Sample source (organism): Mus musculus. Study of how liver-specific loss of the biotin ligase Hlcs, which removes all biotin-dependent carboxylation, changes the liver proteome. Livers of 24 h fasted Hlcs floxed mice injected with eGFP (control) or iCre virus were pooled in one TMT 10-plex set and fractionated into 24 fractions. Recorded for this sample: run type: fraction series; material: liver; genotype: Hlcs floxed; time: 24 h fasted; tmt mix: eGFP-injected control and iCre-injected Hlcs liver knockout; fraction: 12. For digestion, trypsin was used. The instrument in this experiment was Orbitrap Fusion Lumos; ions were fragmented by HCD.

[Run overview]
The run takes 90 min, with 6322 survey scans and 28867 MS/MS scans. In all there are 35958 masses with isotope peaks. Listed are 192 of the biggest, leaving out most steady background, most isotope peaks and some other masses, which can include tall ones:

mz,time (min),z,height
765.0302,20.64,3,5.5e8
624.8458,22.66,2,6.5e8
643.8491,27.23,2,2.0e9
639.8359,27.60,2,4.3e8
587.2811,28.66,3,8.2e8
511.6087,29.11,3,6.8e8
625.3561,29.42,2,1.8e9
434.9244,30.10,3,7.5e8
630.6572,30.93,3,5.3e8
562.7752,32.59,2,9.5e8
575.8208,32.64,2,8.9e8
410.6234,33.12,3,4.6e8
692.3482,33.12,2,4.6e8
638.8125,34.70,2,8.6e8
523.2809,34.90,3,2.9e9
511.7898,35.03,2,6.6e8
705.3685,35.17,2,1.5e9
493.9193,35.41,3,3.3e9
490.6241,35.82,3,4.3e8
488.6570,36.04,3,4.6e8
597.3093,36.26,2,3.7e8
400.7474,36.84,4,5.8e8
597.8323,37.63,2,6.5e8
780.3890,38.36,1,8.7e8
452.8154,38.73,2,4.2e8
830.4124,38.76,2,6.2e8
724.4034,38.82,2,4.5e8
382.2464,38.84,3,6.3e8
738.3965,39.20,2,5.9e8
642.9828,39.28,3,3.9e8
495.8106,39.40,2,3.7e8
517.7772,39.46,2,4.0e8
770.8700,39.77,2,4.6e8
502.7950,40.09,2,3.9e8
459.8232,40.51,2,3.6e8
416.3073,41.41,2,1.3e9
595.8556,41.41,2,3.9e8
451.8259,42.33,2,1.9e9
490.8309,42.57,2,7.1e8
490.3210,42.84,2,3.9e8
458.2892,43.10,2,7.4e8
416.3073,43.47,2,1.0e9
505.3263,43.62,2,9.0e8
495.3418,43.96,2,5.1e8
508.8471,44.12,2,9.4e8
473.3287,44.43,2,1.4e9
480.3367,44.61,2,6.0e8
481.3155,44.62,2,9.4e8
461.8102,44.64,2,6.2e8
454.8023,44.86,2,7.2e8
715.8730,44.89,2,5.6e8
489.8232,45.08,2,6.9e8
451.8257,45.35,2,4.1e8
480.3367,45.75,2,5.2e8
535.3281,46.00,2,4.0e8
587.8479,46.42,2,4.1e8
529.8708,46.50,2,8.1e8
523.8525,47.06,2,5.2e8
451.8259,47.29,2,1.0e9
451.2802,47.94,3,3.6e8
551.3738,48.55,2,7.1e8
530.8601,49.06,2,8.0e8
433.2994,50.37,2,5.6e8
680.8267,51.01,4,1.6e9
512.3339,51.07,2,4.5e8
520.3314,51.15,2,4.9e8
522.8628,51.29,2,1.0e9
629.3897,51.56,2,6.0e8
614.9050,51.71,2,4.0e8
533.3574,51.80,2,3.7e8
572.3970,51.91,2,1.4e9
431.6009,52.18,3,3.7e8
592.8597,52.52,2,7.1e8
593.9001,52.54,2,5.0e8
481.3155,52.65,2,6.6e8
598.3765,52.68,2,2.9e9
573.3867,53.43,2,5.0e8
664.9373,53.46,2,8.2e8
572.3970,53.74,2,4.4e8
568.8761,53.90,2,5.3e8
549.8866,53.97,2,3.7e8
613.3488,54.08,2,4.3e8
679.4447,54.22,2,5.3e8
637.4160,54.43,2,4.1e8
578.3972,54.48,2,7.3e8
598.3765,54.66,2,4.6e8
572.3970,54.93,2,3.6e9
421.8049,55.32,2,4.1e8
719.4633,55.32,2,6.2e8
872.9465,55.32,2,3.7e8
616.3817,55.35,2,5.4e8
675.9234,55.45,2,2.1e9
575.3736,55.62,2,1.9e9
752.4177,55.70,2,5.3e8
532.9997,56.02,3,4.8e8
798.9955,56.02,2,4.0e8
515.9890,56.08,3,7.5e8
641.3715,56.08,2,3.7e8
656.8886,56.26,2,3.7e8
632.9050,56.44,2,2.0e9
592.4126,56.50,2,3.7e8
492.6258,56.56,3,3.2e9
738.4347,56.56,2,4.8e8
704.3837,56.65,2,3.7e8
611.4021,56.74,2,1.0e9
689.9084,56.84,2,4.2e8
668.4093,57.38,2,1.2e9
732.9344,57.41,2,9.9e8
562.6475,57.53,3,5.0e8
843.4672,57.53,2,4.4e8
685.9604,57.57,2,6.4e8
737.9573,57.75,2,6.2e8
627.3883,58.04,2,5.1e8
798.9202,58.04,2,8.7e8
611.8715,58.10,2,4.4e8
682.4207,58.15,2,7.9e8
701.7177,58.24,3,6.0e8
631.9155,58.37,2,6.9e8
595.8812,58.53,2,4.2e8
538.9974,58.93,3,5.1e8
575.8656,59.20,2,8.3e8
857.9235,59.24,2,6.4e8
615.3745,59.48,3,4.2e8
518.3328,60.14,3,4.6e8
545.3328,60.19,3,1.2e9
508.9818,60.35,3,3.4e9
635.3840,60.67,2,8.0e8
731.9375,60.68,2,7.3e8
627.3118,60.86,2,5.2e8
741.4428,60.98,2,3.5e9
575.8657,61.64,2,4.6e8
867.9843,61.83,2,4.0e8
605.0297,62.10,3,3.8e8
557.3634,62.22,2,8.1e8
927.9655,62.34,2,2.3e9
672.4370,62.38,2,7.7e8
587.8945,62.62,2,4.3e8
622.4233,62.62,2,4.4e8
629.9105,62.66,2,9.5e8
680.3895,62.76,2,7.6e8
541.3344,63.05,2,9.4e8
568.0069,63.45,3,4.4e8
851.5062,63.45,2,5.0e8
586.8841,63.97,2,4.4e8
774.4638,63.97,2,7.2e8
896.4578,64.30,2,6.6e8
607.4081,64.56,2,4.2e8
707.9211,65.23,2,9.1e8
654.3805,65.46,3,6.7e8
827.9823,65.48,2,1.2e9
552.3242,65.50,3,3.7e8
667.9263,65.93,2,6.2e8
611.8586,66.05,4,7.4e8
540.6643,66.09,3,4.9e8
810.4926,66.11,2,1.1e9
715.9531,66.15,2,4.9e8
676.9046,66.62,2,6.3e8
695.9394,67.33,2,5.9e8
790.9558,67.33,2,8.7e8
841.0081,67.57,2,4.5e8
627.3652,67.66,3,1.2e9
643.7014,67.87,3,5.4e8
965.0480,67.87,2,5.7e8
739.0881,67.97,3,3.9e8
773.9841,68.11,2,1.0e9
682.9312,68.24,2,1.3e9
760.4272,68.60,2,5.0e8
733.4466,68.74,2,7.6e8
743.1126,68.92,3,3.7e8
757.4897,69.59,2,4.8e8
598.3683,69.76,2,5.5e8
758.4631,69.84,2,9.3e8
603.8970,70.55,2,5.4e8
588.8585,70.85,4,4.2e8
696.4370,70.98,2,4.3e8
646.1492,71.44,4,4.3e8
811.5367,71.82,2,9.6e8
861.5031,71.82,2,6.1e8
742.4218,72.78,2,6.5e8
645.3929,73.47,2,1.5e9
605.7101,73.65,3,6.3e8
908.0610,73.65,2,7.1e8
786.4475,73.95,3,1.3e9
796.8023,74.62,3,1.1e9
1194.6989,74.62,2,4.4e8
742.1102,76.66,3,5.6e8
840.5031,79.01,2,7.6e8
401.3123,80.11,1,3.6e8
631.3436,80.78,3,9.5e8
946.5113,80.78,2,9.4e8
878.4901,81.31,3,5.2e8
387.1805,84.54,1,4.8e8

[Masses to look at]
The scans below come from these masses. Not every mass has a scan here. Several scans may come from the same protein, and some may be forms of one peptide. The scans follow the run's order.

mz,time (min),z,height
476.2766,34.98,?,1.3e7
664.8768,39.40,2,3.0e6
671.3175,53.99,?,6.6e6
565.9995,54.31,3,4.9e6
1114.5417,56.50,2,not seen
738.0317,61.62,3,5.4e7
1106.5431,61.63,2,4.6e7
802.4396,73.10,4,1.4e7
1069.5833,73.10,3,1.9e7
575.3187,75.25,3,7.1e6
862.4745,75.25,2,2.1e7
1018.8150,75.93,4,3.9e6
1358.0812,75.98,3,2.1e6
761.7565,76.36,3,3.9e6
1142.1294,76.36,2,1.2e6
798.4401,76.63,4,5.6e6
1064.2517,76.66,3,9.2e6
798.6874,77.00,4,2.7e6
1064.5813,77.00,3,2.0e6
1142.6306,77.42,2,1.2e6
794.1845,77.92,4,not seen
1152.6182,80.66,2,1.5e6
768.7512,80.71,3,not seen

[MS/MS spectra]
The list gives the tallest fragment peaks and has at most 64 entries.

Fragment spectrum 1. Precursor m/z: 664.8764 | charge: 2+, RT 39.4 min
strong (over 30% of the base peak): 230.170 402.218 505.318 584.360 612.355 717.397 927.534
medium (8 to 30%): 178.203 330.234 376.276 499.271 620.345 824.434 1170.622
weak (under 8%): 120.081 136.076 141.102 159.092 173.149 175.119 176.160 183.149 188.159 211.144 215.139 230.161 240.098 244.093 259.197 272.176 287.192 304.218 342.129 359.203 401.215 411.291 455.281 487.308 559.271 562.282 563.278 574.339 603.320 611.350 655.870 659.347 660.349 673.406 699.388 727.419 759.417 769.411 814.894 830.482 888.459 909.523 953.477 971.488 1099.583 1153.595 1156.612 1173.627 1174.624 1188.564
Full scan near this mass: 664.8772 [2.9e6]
Suggested sequence: [TMT6plex]-GDPIPN[Deamidated]EK[TMT6plex], very high
Source protein: Murinoglobulin-1 (Mug1, P28665)
Identified fragments: 183.149 int PI-CO; 211.144 int PI; 230.170 tag ion; 259.197 a1+; 287.192 b1+; 342.129 int PN[Deamidated]E; 359.203 y4++; 376.276 y1+; 402.218 b2+; 487.308 y2-H2O+; 499.271 b3+; 505.318 y2+; 584.360 a4+; 603.320 y3-NH3+; 612.355 b4+; 620.345 y3+; 655.870 p-H2O++; 699.388 y4-H2O+; 717.397 y4+; 824.434 b6+; 830.482 y5+; 909.523 y6-H2O+; 927.534 y6+; 953.477 b7+

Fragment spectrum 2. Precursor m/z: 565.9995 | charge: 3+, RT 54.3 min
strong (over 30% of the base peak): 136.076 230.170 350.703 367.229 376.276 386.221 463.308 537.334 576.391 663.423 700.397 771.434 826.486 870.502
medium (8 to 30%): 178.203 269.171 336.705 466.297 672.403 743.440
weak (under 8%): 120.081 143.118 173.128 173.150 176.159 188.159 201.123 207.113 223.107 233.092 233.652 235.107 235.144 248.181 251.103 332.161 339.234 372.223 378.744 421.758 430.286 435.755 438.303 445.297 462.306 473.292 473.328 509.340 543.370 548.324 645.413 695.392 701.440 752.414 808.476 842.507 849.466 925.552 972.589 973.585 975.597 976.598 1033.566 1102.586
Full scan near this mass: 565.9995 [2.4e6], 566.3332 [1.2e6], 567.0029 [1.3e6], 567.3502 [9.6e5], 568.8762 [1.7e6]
Suggested sequence: [TMT6plex]-HVAYAVYSLSK[TMT6plex], very high
Source protein: Murinoglobulin-1 (Mug1, P28665) (or a close relative)
Identified fragments: 136.076 Imm-Y; 173.128 int SL-CO; 201.123 int SL; 207.113 int AY-CO; 223.107 int YS-CO; 230.170 tag ion; 233.092 int YS-H2O; 233.652 b2++; 235.107 int AY; 251.103 int YS; 269.171 b3++; 339.234 a1+; 350.703 b4++; 367.229 b1+; 376.276 y1+; 386.221 b5++; 435.755 b6++; 438.303 a2+; 445.297 y2-H2O+; 463.308 y2+; 466.297 b2+; 509.340 a3+; 537.334 b3+; 576.391 y3+; 645.413 y4-H2O+; 663.423 y4+; 672.403 a4+; 700.397 b4+; 743.440 a5+; 771.434 b5+; 808.476 y5-H2O+; 826.486 y5+; 842.507 a6+; 870.502 b6+; 925.552 y6+; 1033.566 b7+; 1102.586 b8-H2O+

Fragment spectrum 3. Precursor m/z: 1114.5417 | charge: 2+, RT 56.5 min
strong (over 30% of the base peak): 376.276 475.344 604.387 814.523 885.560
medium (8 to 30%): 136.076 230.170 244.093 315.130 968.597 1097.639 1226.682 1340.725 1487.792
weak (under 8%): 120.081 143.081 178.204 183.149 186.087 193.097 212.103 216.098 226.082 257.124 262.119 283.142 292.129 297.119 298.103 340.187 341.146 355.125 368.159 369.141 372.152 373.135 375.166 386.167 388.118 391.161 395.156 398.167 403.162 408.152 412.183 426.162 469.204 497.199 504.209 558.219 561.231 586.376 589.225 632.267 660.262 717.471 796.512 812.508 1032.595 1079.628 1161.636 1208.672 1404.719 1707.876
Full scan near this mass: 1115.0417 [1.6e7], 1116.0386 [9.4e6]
Suggested sequence: AANEAGYFNEEM[Oxidation]APIEVK[TMT6plex], very high
Source protein: 3-ketoacyl-CoA thiolase, mitochondrial (Acaa2, Q8BWT1)
Identified fragments: 120.081 Imm-F; 136.076 Imm-Y; 143.081 b2+; 186.087 int AN; 216.098 int NE-CO; 226.082 int NE-H2O; 230.170 tag ion; 244.093 int NE; 257.124 b3+; 262.119 int FN; 292.129 int AGY; 297.119 int ANE-H2O; 315.130 int ANE; 340.187 int PIE; 355.125 int NEE-H2O; 368.159 b4-H2O+; 369.141 b4-NH3+; 372.152 int NEAG; 373.135 int NEE; 376.276 y1+; 386.167 b4+; 391.161 int FNE; 475.344 y2+; 497.199 b6-NH3+; 586.376 y3-H2O+; 604.387 y3+; 660.262 b7-NH3+; 717.471 y4+; 796.512 y5-H2O+; 814.523 y5+; 885.560 y6+; 968.597 y7-CH4SO+; 1032.595 y7+; 1097.639 y8-CH4SO+; 1161.636 y8+; 1226.682 y9-CH4SO+; 1340.725 y10-CH4SO+; 1404.719 y10+; 1487.792 y11-CH4SO+; 1707.876 y13-CH4SO+

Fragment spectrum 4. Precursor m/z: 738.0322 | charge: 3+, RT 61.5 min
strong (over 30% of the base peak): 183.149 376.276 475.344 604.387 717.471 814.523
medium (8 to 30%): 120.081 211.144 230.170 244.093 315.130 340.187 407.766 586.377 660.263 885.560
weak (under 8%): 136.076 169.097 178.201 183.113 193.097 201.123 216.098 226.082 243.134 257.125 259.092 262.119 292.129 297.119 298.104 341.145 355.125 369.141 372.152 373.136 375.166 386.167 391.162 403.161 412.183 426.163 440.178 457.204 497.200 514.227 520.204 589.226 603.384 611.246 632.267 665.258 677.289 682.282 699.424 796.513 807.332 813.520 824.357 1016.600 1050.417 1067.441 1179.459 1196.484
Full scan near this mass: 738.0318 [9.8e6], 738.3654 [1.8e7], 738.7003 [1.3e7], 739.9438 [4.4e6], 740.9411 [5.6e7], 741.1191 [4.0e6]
Relative to scan 3, the neutral mass is about 15.99 Da lighter. The peaks in common include that scan's b3+, b4+, y1+, y2+, y3+, y4+, y5+ and y6+. Shifted by that mass: that scan's y7+ to 1016.600.
Suggested sequence: AANEAGYFNEEMAPIEVK[TMT6plex], very high
Source protein: 3-ketoacyl-CoA thiolase, mitochondrial (Acaa2, Q8BWT1)
Identified fragments: 120.081 Imm-F; 136.076 Imm-Y; 169.097 int AP; 183.149 int PI-CO; 211.144 int PI; 216.098 int NE-CO; 226.082 int NE-H2O; 230.170 tag ion; 243.134 int IE; 244.093 int NE; 257.125 b3+; 259.092 int EE; 262.119 int FN; 292.129 int AGY; 297.119 int ANE-H2O; 315.130 int ANE; 340.187 int PIE; 355.125 int NEE-H2O; 369.141 b4-NH3+; 372.152 int NEAG; 373.136 int NEE; 376.276 y1+; 386.167 b4+; 391.162 int FNE; 407.766 y5++; 440.178 b5-NH3+; 457.204 b5+; 475.344 y2+; 497.200 b6-NH3+; 514.227 b6+; 520.204 int FNEE; 586.377 y3-H2O+; 604.387 y3+; 660.263 b7-NH3+; 677.289 b7+; 717.471 y4+; 796.513 y5-H2O+; 807.332 b8-NH3+; 814.523 y5+; 824.357 b8+; 885.560 y6+; 1016.600 y7+; 1050.417 b10-NH3+; 1067.441 b10+; 1179.459 b11-NH3+; 1196.484 b11+

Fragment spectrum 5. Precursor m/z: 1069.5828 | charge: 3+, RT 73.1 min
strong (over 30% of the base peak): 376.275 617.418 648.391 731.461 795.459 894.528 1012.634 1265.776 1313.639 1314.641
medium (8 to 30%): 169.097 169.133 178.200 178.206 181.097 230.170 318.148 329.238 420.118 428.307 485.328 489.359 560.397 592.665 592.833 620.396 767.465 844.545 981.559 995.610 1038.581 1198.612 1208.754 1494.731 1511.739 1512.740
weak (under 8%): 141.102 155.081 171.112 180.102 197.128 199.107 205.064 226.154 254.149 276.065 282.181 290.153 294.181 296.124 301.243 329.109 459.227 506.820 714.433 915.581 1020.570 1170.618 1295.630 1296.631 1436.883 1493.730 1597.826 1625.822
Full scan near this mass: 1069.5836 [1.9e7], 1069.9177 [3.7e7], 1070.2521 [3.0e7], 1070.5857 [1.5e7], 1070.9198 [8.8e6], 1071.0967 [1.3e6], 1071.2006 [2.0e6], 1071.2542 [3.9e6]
Suggested sequence: [TMT6plex]-VVGYFVSGC[Carbamidomethyl]DPTIM[Oxidation]GIGPVPAINGALK[TMT6plex], very high
Source protein: 3-ketoacyl-CoA thiolase, mitochondrial (Acaa2, Q8BWT1)
Identified fragments: 141.102 int PA-CO; 155.081 int GP; 169.097 int PA; 169.133 int PV-CO; 171.112 int GI; 181.097 int PT-H2O; 197.128 int PV; 199.107 int PT; 205.064 int M[Oxidation]G; 230.170 tag ion; 254.149 int GPV; 276.065 int C[Carbamidomethyl]D; 282.181 int PAI; 294.181 int PVP; 301.243 a1+; 318.148 int IM[Oxidation]G; 329.238 b1+; 376.275 y1+; 420.118 int SGC[Carbamidomethyl]D; 428.307 b2+; 459.227 int PTIM[Oxidation]; 485.328 b3+; 489.359 y2+; 506.820 y8++; 560.397 y3+; 617.418 y4+; 620.396 a4+; 648.391 b4+; 714.433 y5-NH3+; 731.461 y5+; 767.465 a5+; 795.459 b5+; 844.545 y6+; 894.528 b6+; 915.581 y7+; 981.559 b7+; 995.610 y8-NH3+; 1012.634 y8+; 1020.570 b8-H2O+; 1038.581 b8+; 1170.618 a9+; 1198.612 b9+; 1208.754 y10+; 1265.776 y11+; 1295.630 b10-H2O+; 1296.631 b10-H2O+ M+1; 1313.639 b10+; 1314.641 b10+ M+1; 1493.730 b12-H2O+; 1511.739 b12+; 1512.740 b12+ M+1

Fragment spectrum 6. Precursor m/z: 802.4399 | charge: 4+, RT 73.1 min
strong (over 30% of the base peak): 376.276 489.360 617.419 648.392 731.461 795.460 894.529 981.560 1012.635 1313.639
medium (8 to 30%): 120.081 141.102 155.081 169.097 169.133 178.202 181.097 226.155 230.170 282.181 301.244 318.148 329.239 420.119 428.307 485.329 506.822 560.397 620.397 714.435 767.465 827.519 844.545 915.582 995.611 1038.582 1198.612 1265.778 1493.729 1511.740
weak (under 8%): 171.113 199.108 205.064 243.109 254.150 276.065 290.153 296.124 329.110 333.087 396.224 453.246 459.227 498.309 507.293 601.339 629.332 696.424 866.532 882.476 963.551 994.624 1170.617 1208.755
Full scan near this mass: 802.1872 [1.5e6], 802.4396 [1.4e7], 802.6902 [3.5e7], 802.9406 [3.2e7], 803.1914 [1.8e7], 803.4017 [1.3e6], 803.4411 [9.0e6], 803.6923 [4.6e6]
Same neutral mass as scan 5, at another charge and at about the same time. Shared peaks include scan 5's y4+, y5+, y6+, y7+, y8+, y8++, y10+ and y11+.
Suggested sequence: [TMT6plex]-VVGYFVSGC[Carbamidomethyl]DPTIM[Oxidation]GIGPVPAINGALK[TMT6plex], very high
Source protein: 3-ketoacyl-CoA thiolase, mitochondrial (Acaa2, Q8BWT1)
Identified fragments: 120.081 Imm-F; 141.102 int PA-CO; 155.081 int GP; 169.097 int PA; 171.113 int GI; 181.097 int PT-H2O; 199.108 int PT; 205.064 int M[Oxidation]G; 230.170 tag ion; 243.109 int NGA; 254.150 int GPV; 276.065 int C[Carbamidomethyl]D; 282.181 int PAI; 301.244 a1+; 318.148 int IM[Oxidation]G; 329.239 b1+; 333.087 int GC[Carbamidomethyl]D; 376.276 y1+; 396.224 int PAIN; 420.119 int SGC[Carbamidomethyl]D; 428.307 b2+; 453.246 int PAING; 459.227 int PTIM[Oxidation]; 485.329 b3+; 489.360 y2+; 498.309 y8-NH3++; 506.822 y8++; 560.397 y3+; 617.419 y4+; 620.397 a4+; 629.332 int PTIM[Oxidation]GI; 648.392 b4+; 714.435 y5-NH3+; 731.461 y5+; 767.465 a5+; 795.460 b5+; 827.519 y6-NH3+; 844.545 y6+; 866.532 a6+; 894.529 b6+; 915.582 y7+; 963.551 b7-H2O+; 981.560 b7+; 995.611 y8-NH3+; 1012.635 y8+; 1038.582 b8+; 1170.617 a9+; 1198.612 b9+; 1208.755 y10+; 1265.778 y11+; 1313.639 b10+; 1493.729 b12-H2O+; 1511.740 b12+

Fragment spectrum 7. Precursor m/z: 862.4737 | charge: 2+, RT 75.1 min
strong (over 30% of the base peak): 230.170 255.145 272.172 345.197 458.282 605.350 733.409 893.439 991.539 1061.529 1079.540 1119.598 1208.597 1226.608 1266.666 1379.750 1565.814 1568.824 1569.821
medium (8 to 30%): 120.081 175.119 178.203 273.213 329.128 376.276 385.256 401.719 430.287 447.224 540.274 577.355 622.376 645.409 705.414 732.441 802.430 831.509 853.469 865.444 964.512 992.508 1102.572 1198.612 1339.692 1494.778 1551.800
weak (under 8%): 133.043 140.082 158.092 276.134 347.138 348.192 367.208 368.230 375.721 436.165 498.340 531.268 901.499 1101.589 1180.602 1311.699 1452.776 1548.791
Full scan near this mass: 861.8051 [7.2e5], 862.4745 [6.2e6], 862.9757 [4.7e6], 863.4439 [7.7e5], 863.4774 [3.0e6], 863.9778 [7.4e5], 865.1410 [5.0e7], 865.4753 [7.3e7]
Suggested sequence: [TMT6plex]-DLFQC[Carbamidomethyl]VSFIIPR, very high
Source protein: Murinoglobulin-1 (Mug1, P28665)
Identified fragments: 120.081 Imm-F; 133.043 Imm-C(cam); 158.092 y1-NH3+; 175.119 y1+; 230.170 tag ion; 255.145 y2-NH3+; 272.172 y2+; 276.134 int FQ; 329.128 int C[Carbamidomethyl]VS-H2O; 345.197 b1+; 347.138 int C[Carbamidomethyl]VS; 348.192 int SFI; 368.230 y3-NH3+; 385.256 y3+; 430.287 a2+; 436.165 int FQC[Carbamidomethyl]; 458.282 b2+; 498.340 y4+; 577.355 a3+; 605.350 b3+; 645.409 y5+; 705.414 a4+; 732.441 y6+; 733.409 b4+; 831.509 y7+; 853.469 p-H2O++; 865.444 a5+; 893.439 b5+; 964.512 a6+; 991.539 y8+; 992.508 b6+; 1061.529 b7-H2O+; 1079.540 b7+; 1101.589 y9-H2O+; 1102.572 y9-NH3+; 1119.598 y9+; 1198.612 a8+; 1208.597 b8-H2O+; 1226.608 b8+; 1266.666 y10+; 1311.699 a9+; 1339.692 b9+; 1379.750 y11+; 1452.776 b10+

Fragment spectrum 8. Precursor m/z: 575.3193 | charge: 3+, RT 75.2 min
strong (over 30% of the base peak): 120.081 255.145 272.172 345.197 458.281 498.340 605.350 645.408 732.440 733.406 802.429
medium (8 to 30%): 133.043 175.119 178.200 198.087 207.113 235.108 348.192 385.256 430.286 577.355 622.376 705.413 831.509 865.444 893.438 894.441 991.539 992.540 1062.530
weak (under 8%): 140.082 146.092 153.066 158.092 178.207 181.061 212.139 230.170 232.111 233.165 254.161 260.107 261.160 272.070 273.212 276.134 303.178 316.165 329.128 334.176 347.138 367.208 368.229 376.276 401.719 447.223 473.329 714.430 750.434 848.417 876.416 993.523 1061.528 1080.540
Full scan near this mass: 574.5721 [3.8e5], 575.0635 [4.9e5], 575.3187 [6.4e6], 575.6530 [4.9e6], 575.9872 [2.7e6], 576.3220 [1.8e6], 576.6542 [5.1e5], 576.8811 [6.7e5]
Same neutral mass as scan 7, at another charge and at about the same time. Recurring here: scan 7's y1+, y2+, y3+, y4+, y5+, y6+, y7+ and y8+.
Suggested sequence: [TMT6plex]-DLFQC[Carbamidomethyl]VSFIIPR, very high
Source protein: Murinoglobulin-1 (Mug1, P28665)
Identified fragments: 120.081 Imm-F; 133.043 Imm-C(cam); 158.092 y1-NH3+; 175.119 y1+; 207.113 int SF-CO; 230.170 tag ion; 232.111 int C[Carbamidomethyl]V-CO; 233.165 int LF-CO; 235.108 int SF; 254.161 y2-H2O+; 255.145 y2-NH3+; 260.107 int C[Carbamidomethyl]V; 261.160 int LF; 272.172 y2+; 276.134 int FQ; 316.165 int VSF-H2O; 329.128 int C[Carbamidomethyl]VS-H2O; 334.176 int VSF; 345.197 b1+; 347.138 int C[Carbamidomethyl]VS; 348.192 int SFI; 368.229 y3-NH3+; 385.256 y3+; 430.286 a2+; 458.281 b2+; 498.340 y4+; 577.355 a3+; 605.350 b3+; 645.408 y5+; 705.413 a4+; 714.430 y6-H2O+; 732.440 y6+; 733.406 b4+; 831.509 y7+; 865.444 a5+; 876.416 b5-NH3+; 893.438 b5+; 894.441 b5+ M+1; 991.539 y8+; 1061.528 b7-H2O+

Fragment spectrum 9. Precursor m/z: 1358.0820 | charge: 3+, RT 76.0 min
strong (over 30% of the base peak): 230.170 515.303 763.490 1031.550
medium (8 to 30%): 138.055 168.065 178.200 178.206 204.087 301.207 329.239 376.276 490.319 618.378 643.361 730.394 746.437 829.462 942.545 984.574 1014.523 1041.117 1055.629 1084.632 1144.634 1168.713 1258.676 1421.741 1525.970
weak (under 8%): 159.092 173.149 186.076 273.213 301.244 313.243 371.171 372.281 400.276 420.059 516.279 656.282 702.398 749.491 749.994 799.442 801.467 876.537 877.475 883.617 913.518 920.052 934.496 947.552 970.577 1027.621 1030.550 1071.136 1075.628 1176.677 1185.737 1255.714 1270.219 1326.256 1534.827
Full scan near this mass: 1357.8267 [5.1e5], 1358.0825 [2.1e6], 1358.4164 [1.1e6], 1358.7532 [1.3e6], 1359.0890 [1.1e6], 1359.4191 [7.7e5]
Suggested sequence: [TMT6plex]-AVDQSVLLLK[TMT6plex]PESELSPSWIYNLPGMQQNK[TMT6plex], very high
Source protein: Murinoglobulin-1 (Mug1, P28665)
Identified fragments: 159.092 Imm-W; 230.170 tag ion; 273.213 a1+; 301.207 b1+; 371.171 int PSW; 372.281 a2+; 376.276 y1+; 400.276 b2+; 490.319 y2+; 515.303 b3+; 516.279 y7++; 618.378 y3+; 643.361 b4+; 656.282 int PGMQQN; 702.398 a5+; 730.394 b5+; 746.437 y4+; 763.490 b10++; 801.467 a6+; 829.462 b6+; 876.537 b12++; 877.475 y5+; 920.052 b13++; 934.496 y6+; 942.545 b7+; 984.574 b14++; 1014.523 y7-NH3+; 1031.550 y7+; 1041.117 b15++; 1055.629 b8+; 1075.628 b16-H2O++; 1084.632 b16++; 1144.634 y8+; 1168.713 b9+; 1176.677 b18++; 1258.676 y9+; 1326.256 b20++; 1421.741 y10+; 1525.970 b10+; 1534.827 y11+

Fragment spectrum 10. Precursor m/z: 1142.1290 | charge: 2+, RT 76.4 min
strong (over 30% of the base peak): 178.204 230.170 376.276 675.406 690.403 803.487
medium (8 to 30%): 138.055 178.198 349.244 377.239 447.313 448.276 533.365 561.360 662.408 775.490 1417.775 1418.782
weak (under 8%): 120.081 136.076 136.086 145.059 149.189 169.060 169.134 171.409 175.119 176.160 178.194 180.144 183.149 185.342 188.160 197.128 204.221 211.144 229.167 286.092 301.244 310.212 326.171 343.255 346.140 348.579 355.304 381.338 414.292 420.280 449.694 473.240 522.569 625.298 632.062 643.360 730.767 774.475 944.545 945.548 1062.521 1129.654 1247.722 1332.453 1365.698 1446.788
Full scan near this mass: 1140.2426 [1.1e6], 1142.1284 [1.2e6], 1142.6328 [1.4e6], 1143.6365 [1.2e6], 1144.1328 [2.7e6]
Suggested sequence: [TMT6plex]-FALEIPVEFSM[Oxidation]VPMAK[TMT6plex], very high
Source protein: Murinoglobulin-1 (Mug1, P28665)
Identified fragments: 120.081 Imm-F; 169.134 int PV-CO; 183.149 int IP-CO; 197.128 int PV; 211.144 int IP; 230.170 tag ion; 310.212 int IPV; 326.171 int PVE; 349.244 a1+; 376.276 y1+; 377.239 b1+; 420.280 a2+; 447.313 y2+; 448.276 b2+; 473.240 int PVEF; 533.365 a3+; 561.360 b3+; 662.408 a4+; 675.406 y4+; 690.403 b4+; 774.475 y5+; 775.490 a5+; 803.487 b5+; 944.545 y7-CH4SO+

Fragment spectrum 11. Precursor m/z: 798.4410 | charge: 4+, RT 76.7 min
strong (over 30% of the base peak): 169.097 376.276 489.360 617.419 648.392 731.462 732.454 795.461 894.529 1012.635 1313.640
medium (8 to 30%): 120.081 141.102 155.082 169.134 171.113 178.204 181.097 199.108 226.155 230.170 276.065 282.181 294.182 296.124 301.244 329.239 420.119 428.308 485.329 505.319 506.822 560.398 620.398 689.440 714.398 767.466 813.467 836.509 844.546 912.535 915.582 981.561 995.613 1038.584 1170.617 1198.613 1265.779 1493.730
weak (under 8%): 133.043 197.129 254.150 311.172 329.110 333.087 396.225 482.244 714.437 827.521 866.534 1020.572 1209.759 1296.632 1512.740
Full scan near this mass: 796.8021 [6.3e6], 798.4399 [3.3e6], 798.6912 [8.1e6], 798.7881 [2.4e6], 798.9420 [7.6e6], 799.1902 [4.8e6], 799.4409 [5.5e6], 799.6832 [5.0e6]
Compared with scan 5, the neutral mass is about 15.99 Da lighter. The peaks in common include that scan's y3+, y4+, y5+, y6+, y7+, y8+, y8++ and y11+.
Suggested sequence: [TMT6plex]-VVGYFVSGC[Carbamidomethyl]DPTIMGIGPVPAINGALK[TMT6plex], very high
Source protein: 3-ketoacyl-CoA thiolase, mitochondrial (Acaa2, Q8BWT1)
Identified fragments: 120.081 Imm-F; 133.043 Imm-C(cam); 141.102 int PA-CO; 155.082 int GP; 169.097 int PA; 169.134 int PV-CO; 171.113 int GI; 181.097 int PT-H2O; 197.129 int PV; 199.108 int PT; 230.170 tag ion; 254.150 int GPV; 276.065 int C[Carbamidomethyl]D; 282.181 int PAI; 294.182 int PVP; 301.244 a1+; 329.239 b1+; 333.087 int GC[Carbamidomethyl]D; 376.276 y1+; 396.225 int PAIN; 420.119 int SGC[Carbamidomethyl]D; 428.308 b2+; 485.329 b3+; 489.360 y2+; 506.822 y8++; 560.398 y3+; 617.419 y4+; 620.398 a4+; 648.392 b4+; 714.437 y5-NH3+; 731.462 y5+; 767.466 a5+; 795.461 b5+; 827.521 y6-NH3+; 844.546 y6+; 866.534 a6+; 894.529 b6+; 915.582 y7+; 981.561 b7+; 995.613 y8-NH3+; 1012.635 y8+; 1020.572 b8-H2O+; 1038.584 b8+; 1170.617 a9+; 1198.613 b9+; 1265.779 y11+; 1313.640 b10+; 1493.730 b12-H2O+
Probable co-eluting peptide: [TMT6plex]-LNAGEVVIGDGGFVFALEK[TMT6plex] [z=3] - 505.319 y2+; 689.440 y4+; 714.398 b5+; 813.467 b6+; 836.509 y5+; 912.535 b7+

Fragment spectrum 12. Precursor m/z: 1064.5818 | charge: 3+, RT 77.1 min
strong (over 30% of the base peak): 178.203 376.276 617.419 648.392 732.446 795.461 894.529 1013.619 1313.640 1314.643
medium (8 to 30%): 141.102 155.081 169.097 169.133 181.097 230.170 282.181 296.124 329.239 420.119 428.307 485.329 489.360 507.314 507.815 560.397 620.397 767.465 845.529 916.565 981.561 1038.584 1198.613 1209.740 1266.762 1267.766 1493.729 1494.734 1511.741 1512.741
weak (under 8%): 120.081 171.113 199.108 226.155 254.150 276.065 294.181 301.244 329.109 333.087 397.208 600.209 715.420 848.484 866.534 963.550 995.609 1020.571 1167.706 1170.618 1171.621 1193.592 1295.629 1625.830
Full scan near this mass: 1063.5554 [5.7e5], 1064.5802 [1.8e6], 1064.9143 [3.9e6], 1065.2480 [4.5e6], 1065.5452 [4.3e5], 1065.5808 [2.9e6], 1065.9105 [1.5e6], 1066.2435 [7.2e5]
Relative to scan 11, the neutral mass is about 0.99 Da heavier. Shared peaks include scan 11's b7+, b8+, b9+, b10+, y1+, y2+, y3+ and y4+. Shifted by that mass, divided by the ion's charge: that scan's y5+ to 732.446, y6+ to 845.529, y7+ to 916.565, y8+ to 1013.619, y8++ to 507.314.
Suggested sequence: [TMT6plex]-VVGYFVSGC[Carbamidomethyl]DPTIMGIGPVPAIN[Deamidated]GALK[TMT6plex], very high
Source protein: 3-ketoacyl-CoA thiolase, mitochondrial (Acaa2, Q8BWT1)
Identified fragments: 120.081 Imm-F; 141.102 int PA-CO; 155.081 int GP; 169.097 int PA; 171.113 int GI; 181.097 int PT-H2O; 199.108 int PT; 230.170 tag ion; 254.150 int GPV; 276.065 int C[Carbamidomethyl]D; 282.181 int PAI; 294.181 int PVP; 301.244 a1+; 329.239 b1+; 333.087 int GC[Carbamidomethyl]D; 376.276 y1+; 397.208 int PAIN[Deamidated]; 420.119 int SGC[Carbamidomethyl]D; 428.307 b2+; 485.329 b3+; 489.360 y2+; 507.314 y8++; 507.815 y8++ M+1; 560.397 y3+; 617.419 y4+; 620.397 a4+; 648.392 b4+; 715.420 y5-NH3+; 732.446 y5+; 767.465 a5+; 795.461 b5+; 845.529 y6+; 866.534 a6+; 894.529 b6+; 916.565 y7+; 963.550 b7-H2O+; 981.561 b7+; 1013.619 y8+; 1020.571 b8-H2O+; 1038.584 b8+; 1170.618 a9+; 1171.621 a9+ M+1; 1198.613 b9+; 1209.740 y10+; 1266.762 y11+; 1267.766 y11+ M+1; 1295.629 b10-H2O+; 1313.640 b10+; 1314.643 b10+ M+1; 1493.729 b12-H2O+; 1494.734 b12-H2O+ M+1; 1511.741 b12+; 1512.741 b12+ M+1

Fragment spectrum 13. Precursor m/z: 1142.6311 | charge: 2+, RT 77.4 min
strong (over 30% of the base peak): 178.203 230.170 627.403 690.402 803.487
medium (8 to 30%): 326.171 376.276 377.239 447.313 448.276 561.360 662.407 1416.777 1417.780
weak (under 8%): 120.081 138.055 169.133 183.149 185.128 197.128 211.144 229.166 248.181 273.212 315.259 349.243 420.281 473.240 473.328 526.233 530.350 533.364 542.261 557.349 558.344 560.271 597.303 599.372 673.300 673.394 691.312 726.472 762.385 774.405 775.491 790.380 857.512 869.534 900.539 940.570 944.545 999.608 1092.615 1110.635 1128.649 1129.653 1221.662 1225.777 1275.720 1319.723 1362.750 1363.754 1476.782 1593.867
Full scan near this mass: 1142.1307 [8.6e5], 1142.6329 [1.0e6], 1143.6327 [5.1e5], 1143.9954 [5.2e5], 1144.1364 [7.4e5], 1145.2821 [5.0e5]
Suggested sequence: [TMT6plex]-FALEIPVEFSMVPM[Oxidation]AK[TMT6plex] picked at isotope +1, moderate; else [TMT6plex]-FALEIPVEFSM[Oxidation]VPMAK[TMT6plex] picked at isotope +1, very low
Same sequence; the site is what is uncertain.
Source protein: Murinoglobulin-1 (Mug1, P28665)
Identified fragments for the leading candidate: 120.081 Imm-F; 169.133 int PV-CO; 183.149 int IP-CO; 185.128 int AL; 197.128 int PV; 211.144 int IP; 230.170 tag ion; 326.171 int PVE; 349.243 a1+; 376.276 y1+; 377.239 b1+; 420.281 a2+; 447.313 y2+; 448.276 b2+; 473.240 int PVEF; 530.350 y3-CH4SO+; 533.364 a3+; 560.271 int PVEFS; 561.360 b3+; 627.403 y4-CH4SO+; 662.407 a4+; 673.394 y4-H2O+; 690.402 b4+; 691.312 int PVEFSM; 726.472 y5-CH4SO+; 775.491 a5+; 803.487 b5+; 857.512 y6-CH4SO+; 900.539 b6+; 944.545 y7-CH4SO+; 999.608 b7+; 1110.635 b8-H2O+; 1128.649 b8+; 1129.653 b8+ M+1; 1275.720 b9+; 1319.723 y10-CH4SO+; 1362.750 b10+; 1363.754 b10+ M+1; 1416.777 y11-CH4SO+; 1417.780 y11-CH4SO+ M+1; 1593.867 y12+

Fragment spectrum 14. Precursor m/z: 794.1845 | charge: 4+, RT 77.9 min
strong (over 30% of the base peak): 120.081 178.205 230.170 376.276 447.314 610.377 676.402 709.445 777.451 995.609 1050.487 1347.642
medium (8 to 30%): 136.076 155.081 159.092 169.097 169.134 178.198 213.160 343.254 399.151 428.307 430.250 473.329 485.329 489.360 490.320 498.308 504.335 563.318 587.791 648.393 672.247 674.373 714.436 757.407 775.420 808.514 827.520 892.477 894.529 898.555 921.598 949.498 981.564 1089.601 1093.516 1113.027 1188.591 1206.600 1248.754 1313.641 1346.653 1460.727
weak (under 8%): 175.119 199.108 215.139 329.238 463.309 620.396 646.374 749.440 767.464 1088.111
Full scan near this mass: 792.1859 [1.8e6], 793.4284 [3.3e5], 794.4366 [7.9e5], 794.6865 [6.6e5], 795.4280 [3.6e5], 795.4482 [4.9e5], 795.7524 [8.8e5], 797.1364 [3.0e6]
Compared with scan 11, this peptide measures about 17.03 Da lighter. Recurring here: scan 11's b2+, b3+, b4+, b6+, b7+, b10+, y1+ and y2+. Shifted by that mass, divided by the ion's charge: that scan's y5+ to 714.436, y6+ to 827.520, y7+ to 898.555, y8+ to 995.609, y8++ to 498.308.
Suggested sequence: [TMT6plex]-VVGYFVSGC[Carbamidomethyl]DPTIMGIGPVPAIN[Ammonia-loss]GALK[TMT6plex], moderate
Source protein: 3-ketoacyl-CoA thiolase, mitochondrial (Acaa2, Q8BWT1), if the peptide is right
Identified fragments: 120.081 Imm-F; 136.076 Imm-Y; 230.170 tag ion; 329.238 b1+; 376.276 y1+; 428.307 b2+; 485.329 b3+; 489.360 y2+; 498.308 y8++; 620.396 a4+; 648.393 b4+; 714.436 y5+; 777.451 b5-H2O+; 827.520 y6+; 894.529 b6+; 898.555 y7+; 981.564 b7+; 995.609 y8+; 1248.754 y11+; 1313.641 b10+

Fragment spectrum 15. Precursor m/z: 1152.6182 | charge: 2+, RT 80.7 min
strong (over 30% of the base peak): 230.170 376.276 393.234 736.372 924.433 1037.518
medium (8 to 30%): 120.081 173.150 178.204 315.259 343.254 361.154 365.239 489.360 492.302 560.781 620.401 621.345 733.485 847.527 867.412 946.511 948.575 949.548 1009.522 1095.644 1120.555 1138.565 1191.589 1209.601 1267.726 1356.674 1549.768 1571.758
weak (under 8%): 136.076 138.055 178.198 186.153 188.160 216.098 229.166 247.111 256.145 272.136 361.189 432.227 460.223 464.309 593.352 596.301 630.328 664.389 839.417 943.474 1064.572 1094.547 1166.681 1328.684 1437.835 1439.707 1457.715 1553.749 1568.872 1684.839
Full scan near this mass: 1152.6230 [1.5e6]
Suggested sequence: [TMT6plex]-YVEDMGLTAFTNLMIK[TMT6plex], very high
Source protein: Murinoglobulin-1 (Mug1, P28665)
Identified fragments: 120.081 Imm-F; 136.076 Imm-Y; 216.098 int TN; 230.170 tag ion; 365.239 a1+; 376.276 y1+; 393.234 b1+; 460.223 int TNLM; 464.309 a2+; 489.360 y2+; 492.302 b2+; 593.352 a3+; 620.401 y3+; 621.345 b3+; 733.485 y4+; 736.372 b4+; 839.417 a5+; 847.527 y5+; 867.412 b5+; 924.433 b6+; 948.575 y6+; 1009.522 a7+; 1037.518 b7+; 1095.644 y7+; 1120.555 b8-H2O+; 1138.565 b8+; 1166.681 y8+; 1191.589 b9-H2O+; 1209.601 b9+; 1267.726 y9+; 1328.684 a10+; 1356.674 b10+; 1437.835 y11+; 1439.707 b11-H2O+; 1457.715 b11+; 1553.749 b12-H2O+; 1568.872 y12+; 1571.758 b12+; 1684.839 b13+

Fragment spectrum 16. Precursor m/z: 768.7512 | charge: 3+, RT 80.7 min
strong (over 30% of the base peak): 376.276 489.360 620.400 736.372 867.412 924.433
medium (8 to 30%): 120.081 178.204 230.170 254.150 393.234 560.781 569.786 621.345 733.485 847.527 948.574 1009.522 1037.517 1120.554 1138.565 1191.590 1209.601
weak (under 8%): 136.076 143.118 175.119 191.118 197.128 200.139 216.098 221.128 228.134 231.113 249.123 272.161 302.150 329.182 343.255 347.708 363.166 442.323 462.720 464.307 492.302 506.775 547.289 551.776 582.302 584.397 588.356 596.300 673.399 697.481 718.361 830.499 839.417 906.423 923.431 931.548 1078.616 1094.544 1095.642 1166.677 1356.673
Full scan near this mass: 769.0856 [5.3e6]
Same neutral mass as scan 15, in a different charge state and at about the same time. Recurring here: that scan's y1+, y2+, y3+, y4+, y5+, y6+, y7+ and y8+.
Suggested sequence: [TMT6plex]-YVEDMGLTAFTNLMIK[TMT6plex], very high
Source protein: Murinoglobulin-1 (Mug1, P28665)
Identified fragments: 120.081 Imm-F; 136.076 Imm-Y; 200.139 int NL-CO; 216.098 int TN; 221.128 int FT-CO; 228.134 int NL; 230.170 tag ion; 231.113 int FT-H2O; 249.123 int FT; 254.150 int GLT-H2O; 272.161 int GLT; 329.182 int TNL; 363.166 int FTN; 376.276 y1+; 393.234 b1+; 464.307 a2+; 489.360 y2+; 492.302 b2+; 620.400 y3+; 621.345 b3+; 718.361 b4-H2O+; 733.485 y4+; 736.372 b4+; 830.499 y5-NH3+; 839.417 a5+; 847.527 y5+; 867.412 b5+; 906.423 b6-H2O+; 924.433 b6+; 931.548 y6-NH3+; 948.574 y6+; 1009.522 a7+; 1037.517 b7+; 1078.616 y7-NH3+; 1095.642 y7+; 1120.554 b8-H2O+; 1138.565 b8+; 1166.677 y8+; 1191.590 b9-H2O+; 1209.601 b9+; 1356.673 b10+

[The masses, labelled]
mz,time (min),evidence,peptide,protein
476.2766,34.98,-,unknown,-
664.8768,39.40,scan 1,[TMT6plex]-GDPIPN[Deamidated]EK[TMT6plex],Mug1
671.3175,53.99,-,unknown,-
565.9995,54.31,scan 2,[TMT6plex]-HVAYAVYSLSK[TMT6plex],Mug1 (or a close relative)
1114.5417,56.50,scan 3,AANEAGYFNEEM[Oxidation]APIEVK[TMT6plex],Acaa2
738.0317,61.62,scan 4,AANEAGYFNEEMAPIEVK[TMT6plex],Acaa2
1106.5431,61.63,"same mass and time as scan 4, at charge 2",AANEAGYFNEEMAPIEVK[TMT6plex],Acaa2
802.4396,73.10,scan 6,[TMT6plex]-VVGYFVSGC[Carbamidomethyl]DPTIM[Oxidation]GIGPVPAINGALK[TMT6plex],Acaa2
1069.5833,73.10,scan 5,[TMT6plex]-VVGYFVSGC[Carbamidomethyl]DPTIM[Oxidation]GIGPVPAINGALK[TMT6plex],Acaa2
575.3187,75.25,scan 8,[TMT6plex]-DLFQC[Carbamidomethyl]VSFIIPR,Mug1
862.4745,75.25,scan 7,[TMT6plex]-DLFQC[Carbamidomethyl]VSFIIPR,Mug1
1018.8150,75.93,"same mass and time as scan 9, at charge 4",[TMT6plex]-AVDQSVLLLK[TMT6plex]PESELSPSWIYNLPGMQQNK[TMT6plex],Mug1
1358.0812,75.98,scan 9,[TMT6plex]-AVDQSVLLLK[TMT6plex]PESELSPSWIYNLPGMQQNK[TMT6plex],Mug1
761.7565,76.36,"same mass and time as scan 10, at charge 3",[TMT6plex]-FALEIPVEFSM[Oxidation]VPMAK[TMT6plex],Mug1
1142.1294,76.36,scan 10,[TMT6plex]-FALEIPVEFSM[Oxidation]VPMAK[TMT6plex],Mug1
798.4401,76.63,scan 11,[TMT6plex]-VVGYFVSGC[Carbamidomethyl]DPTIMGIGPVPAINGALK[TMT6plex],Acaa2
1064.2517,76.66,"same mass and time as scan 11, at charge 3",[TMT6plex]-VVGYFVSGC[Carbamidomethyl]DPTIMGIGPVPAINGALK[TMT6plex],Acaa2
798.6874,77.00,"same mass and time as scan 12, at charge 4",[TMT6plex]-VVGYFVSGC[Carbamidomethyl]DPTIMGIGPVPAIN[Deamidated]GALK[TMT6plex],Acaa2
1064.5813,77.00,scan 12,[TMT6plex]-VVGYFVSGC[Carbamidomethyl]DPTIMGIGPVPAIN[Deamidated]GALK[TMT6plex],Acaa2
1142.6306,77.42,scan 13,[TMT6plex]-FALEIPVEFSMVPM[Oxidation]AK[TMT6plex] picked at isotope +1 (site uncertain),Mug1
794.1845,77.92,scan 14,[TMT6plex]-VVGYFVSGC[Carbamidomethyl]DPTIMGIGPVPAIN[Ammonia-loss]GALK[TMT6plex] (uncertain),"Acaa2, if the peptide is right"
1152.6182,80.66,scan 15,[TMT6plex]-YVEDMGLTAFTNLMIK[TMT6plex],Mug1
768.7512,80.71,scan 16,[TMT6plex]-YVEDMGLTAFTNLMIK[TMT6plex],Mug1

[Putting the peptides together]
- Scans 1, 2, 7, 8, 9, 10, 13, 15 and 16: 6 peptides of Murinoglobulin-1 (Mug1, P28665). These scans cover residues 82-93, 366-373, 436-446, 516-531, 591-620 and 660-675 of its 1476 residues. 1 of the peptides could also come from a close relative.
- Scans 3, 4, 5, 6, 11 and 12: 2 peptides of 3-ketoacyl-CoA thiolase, mitochondrial (Acaa2, Q8BWT1). These scans cover residues 192-209 and 279-305 of its 397 residues. Scan 14 may belong here too.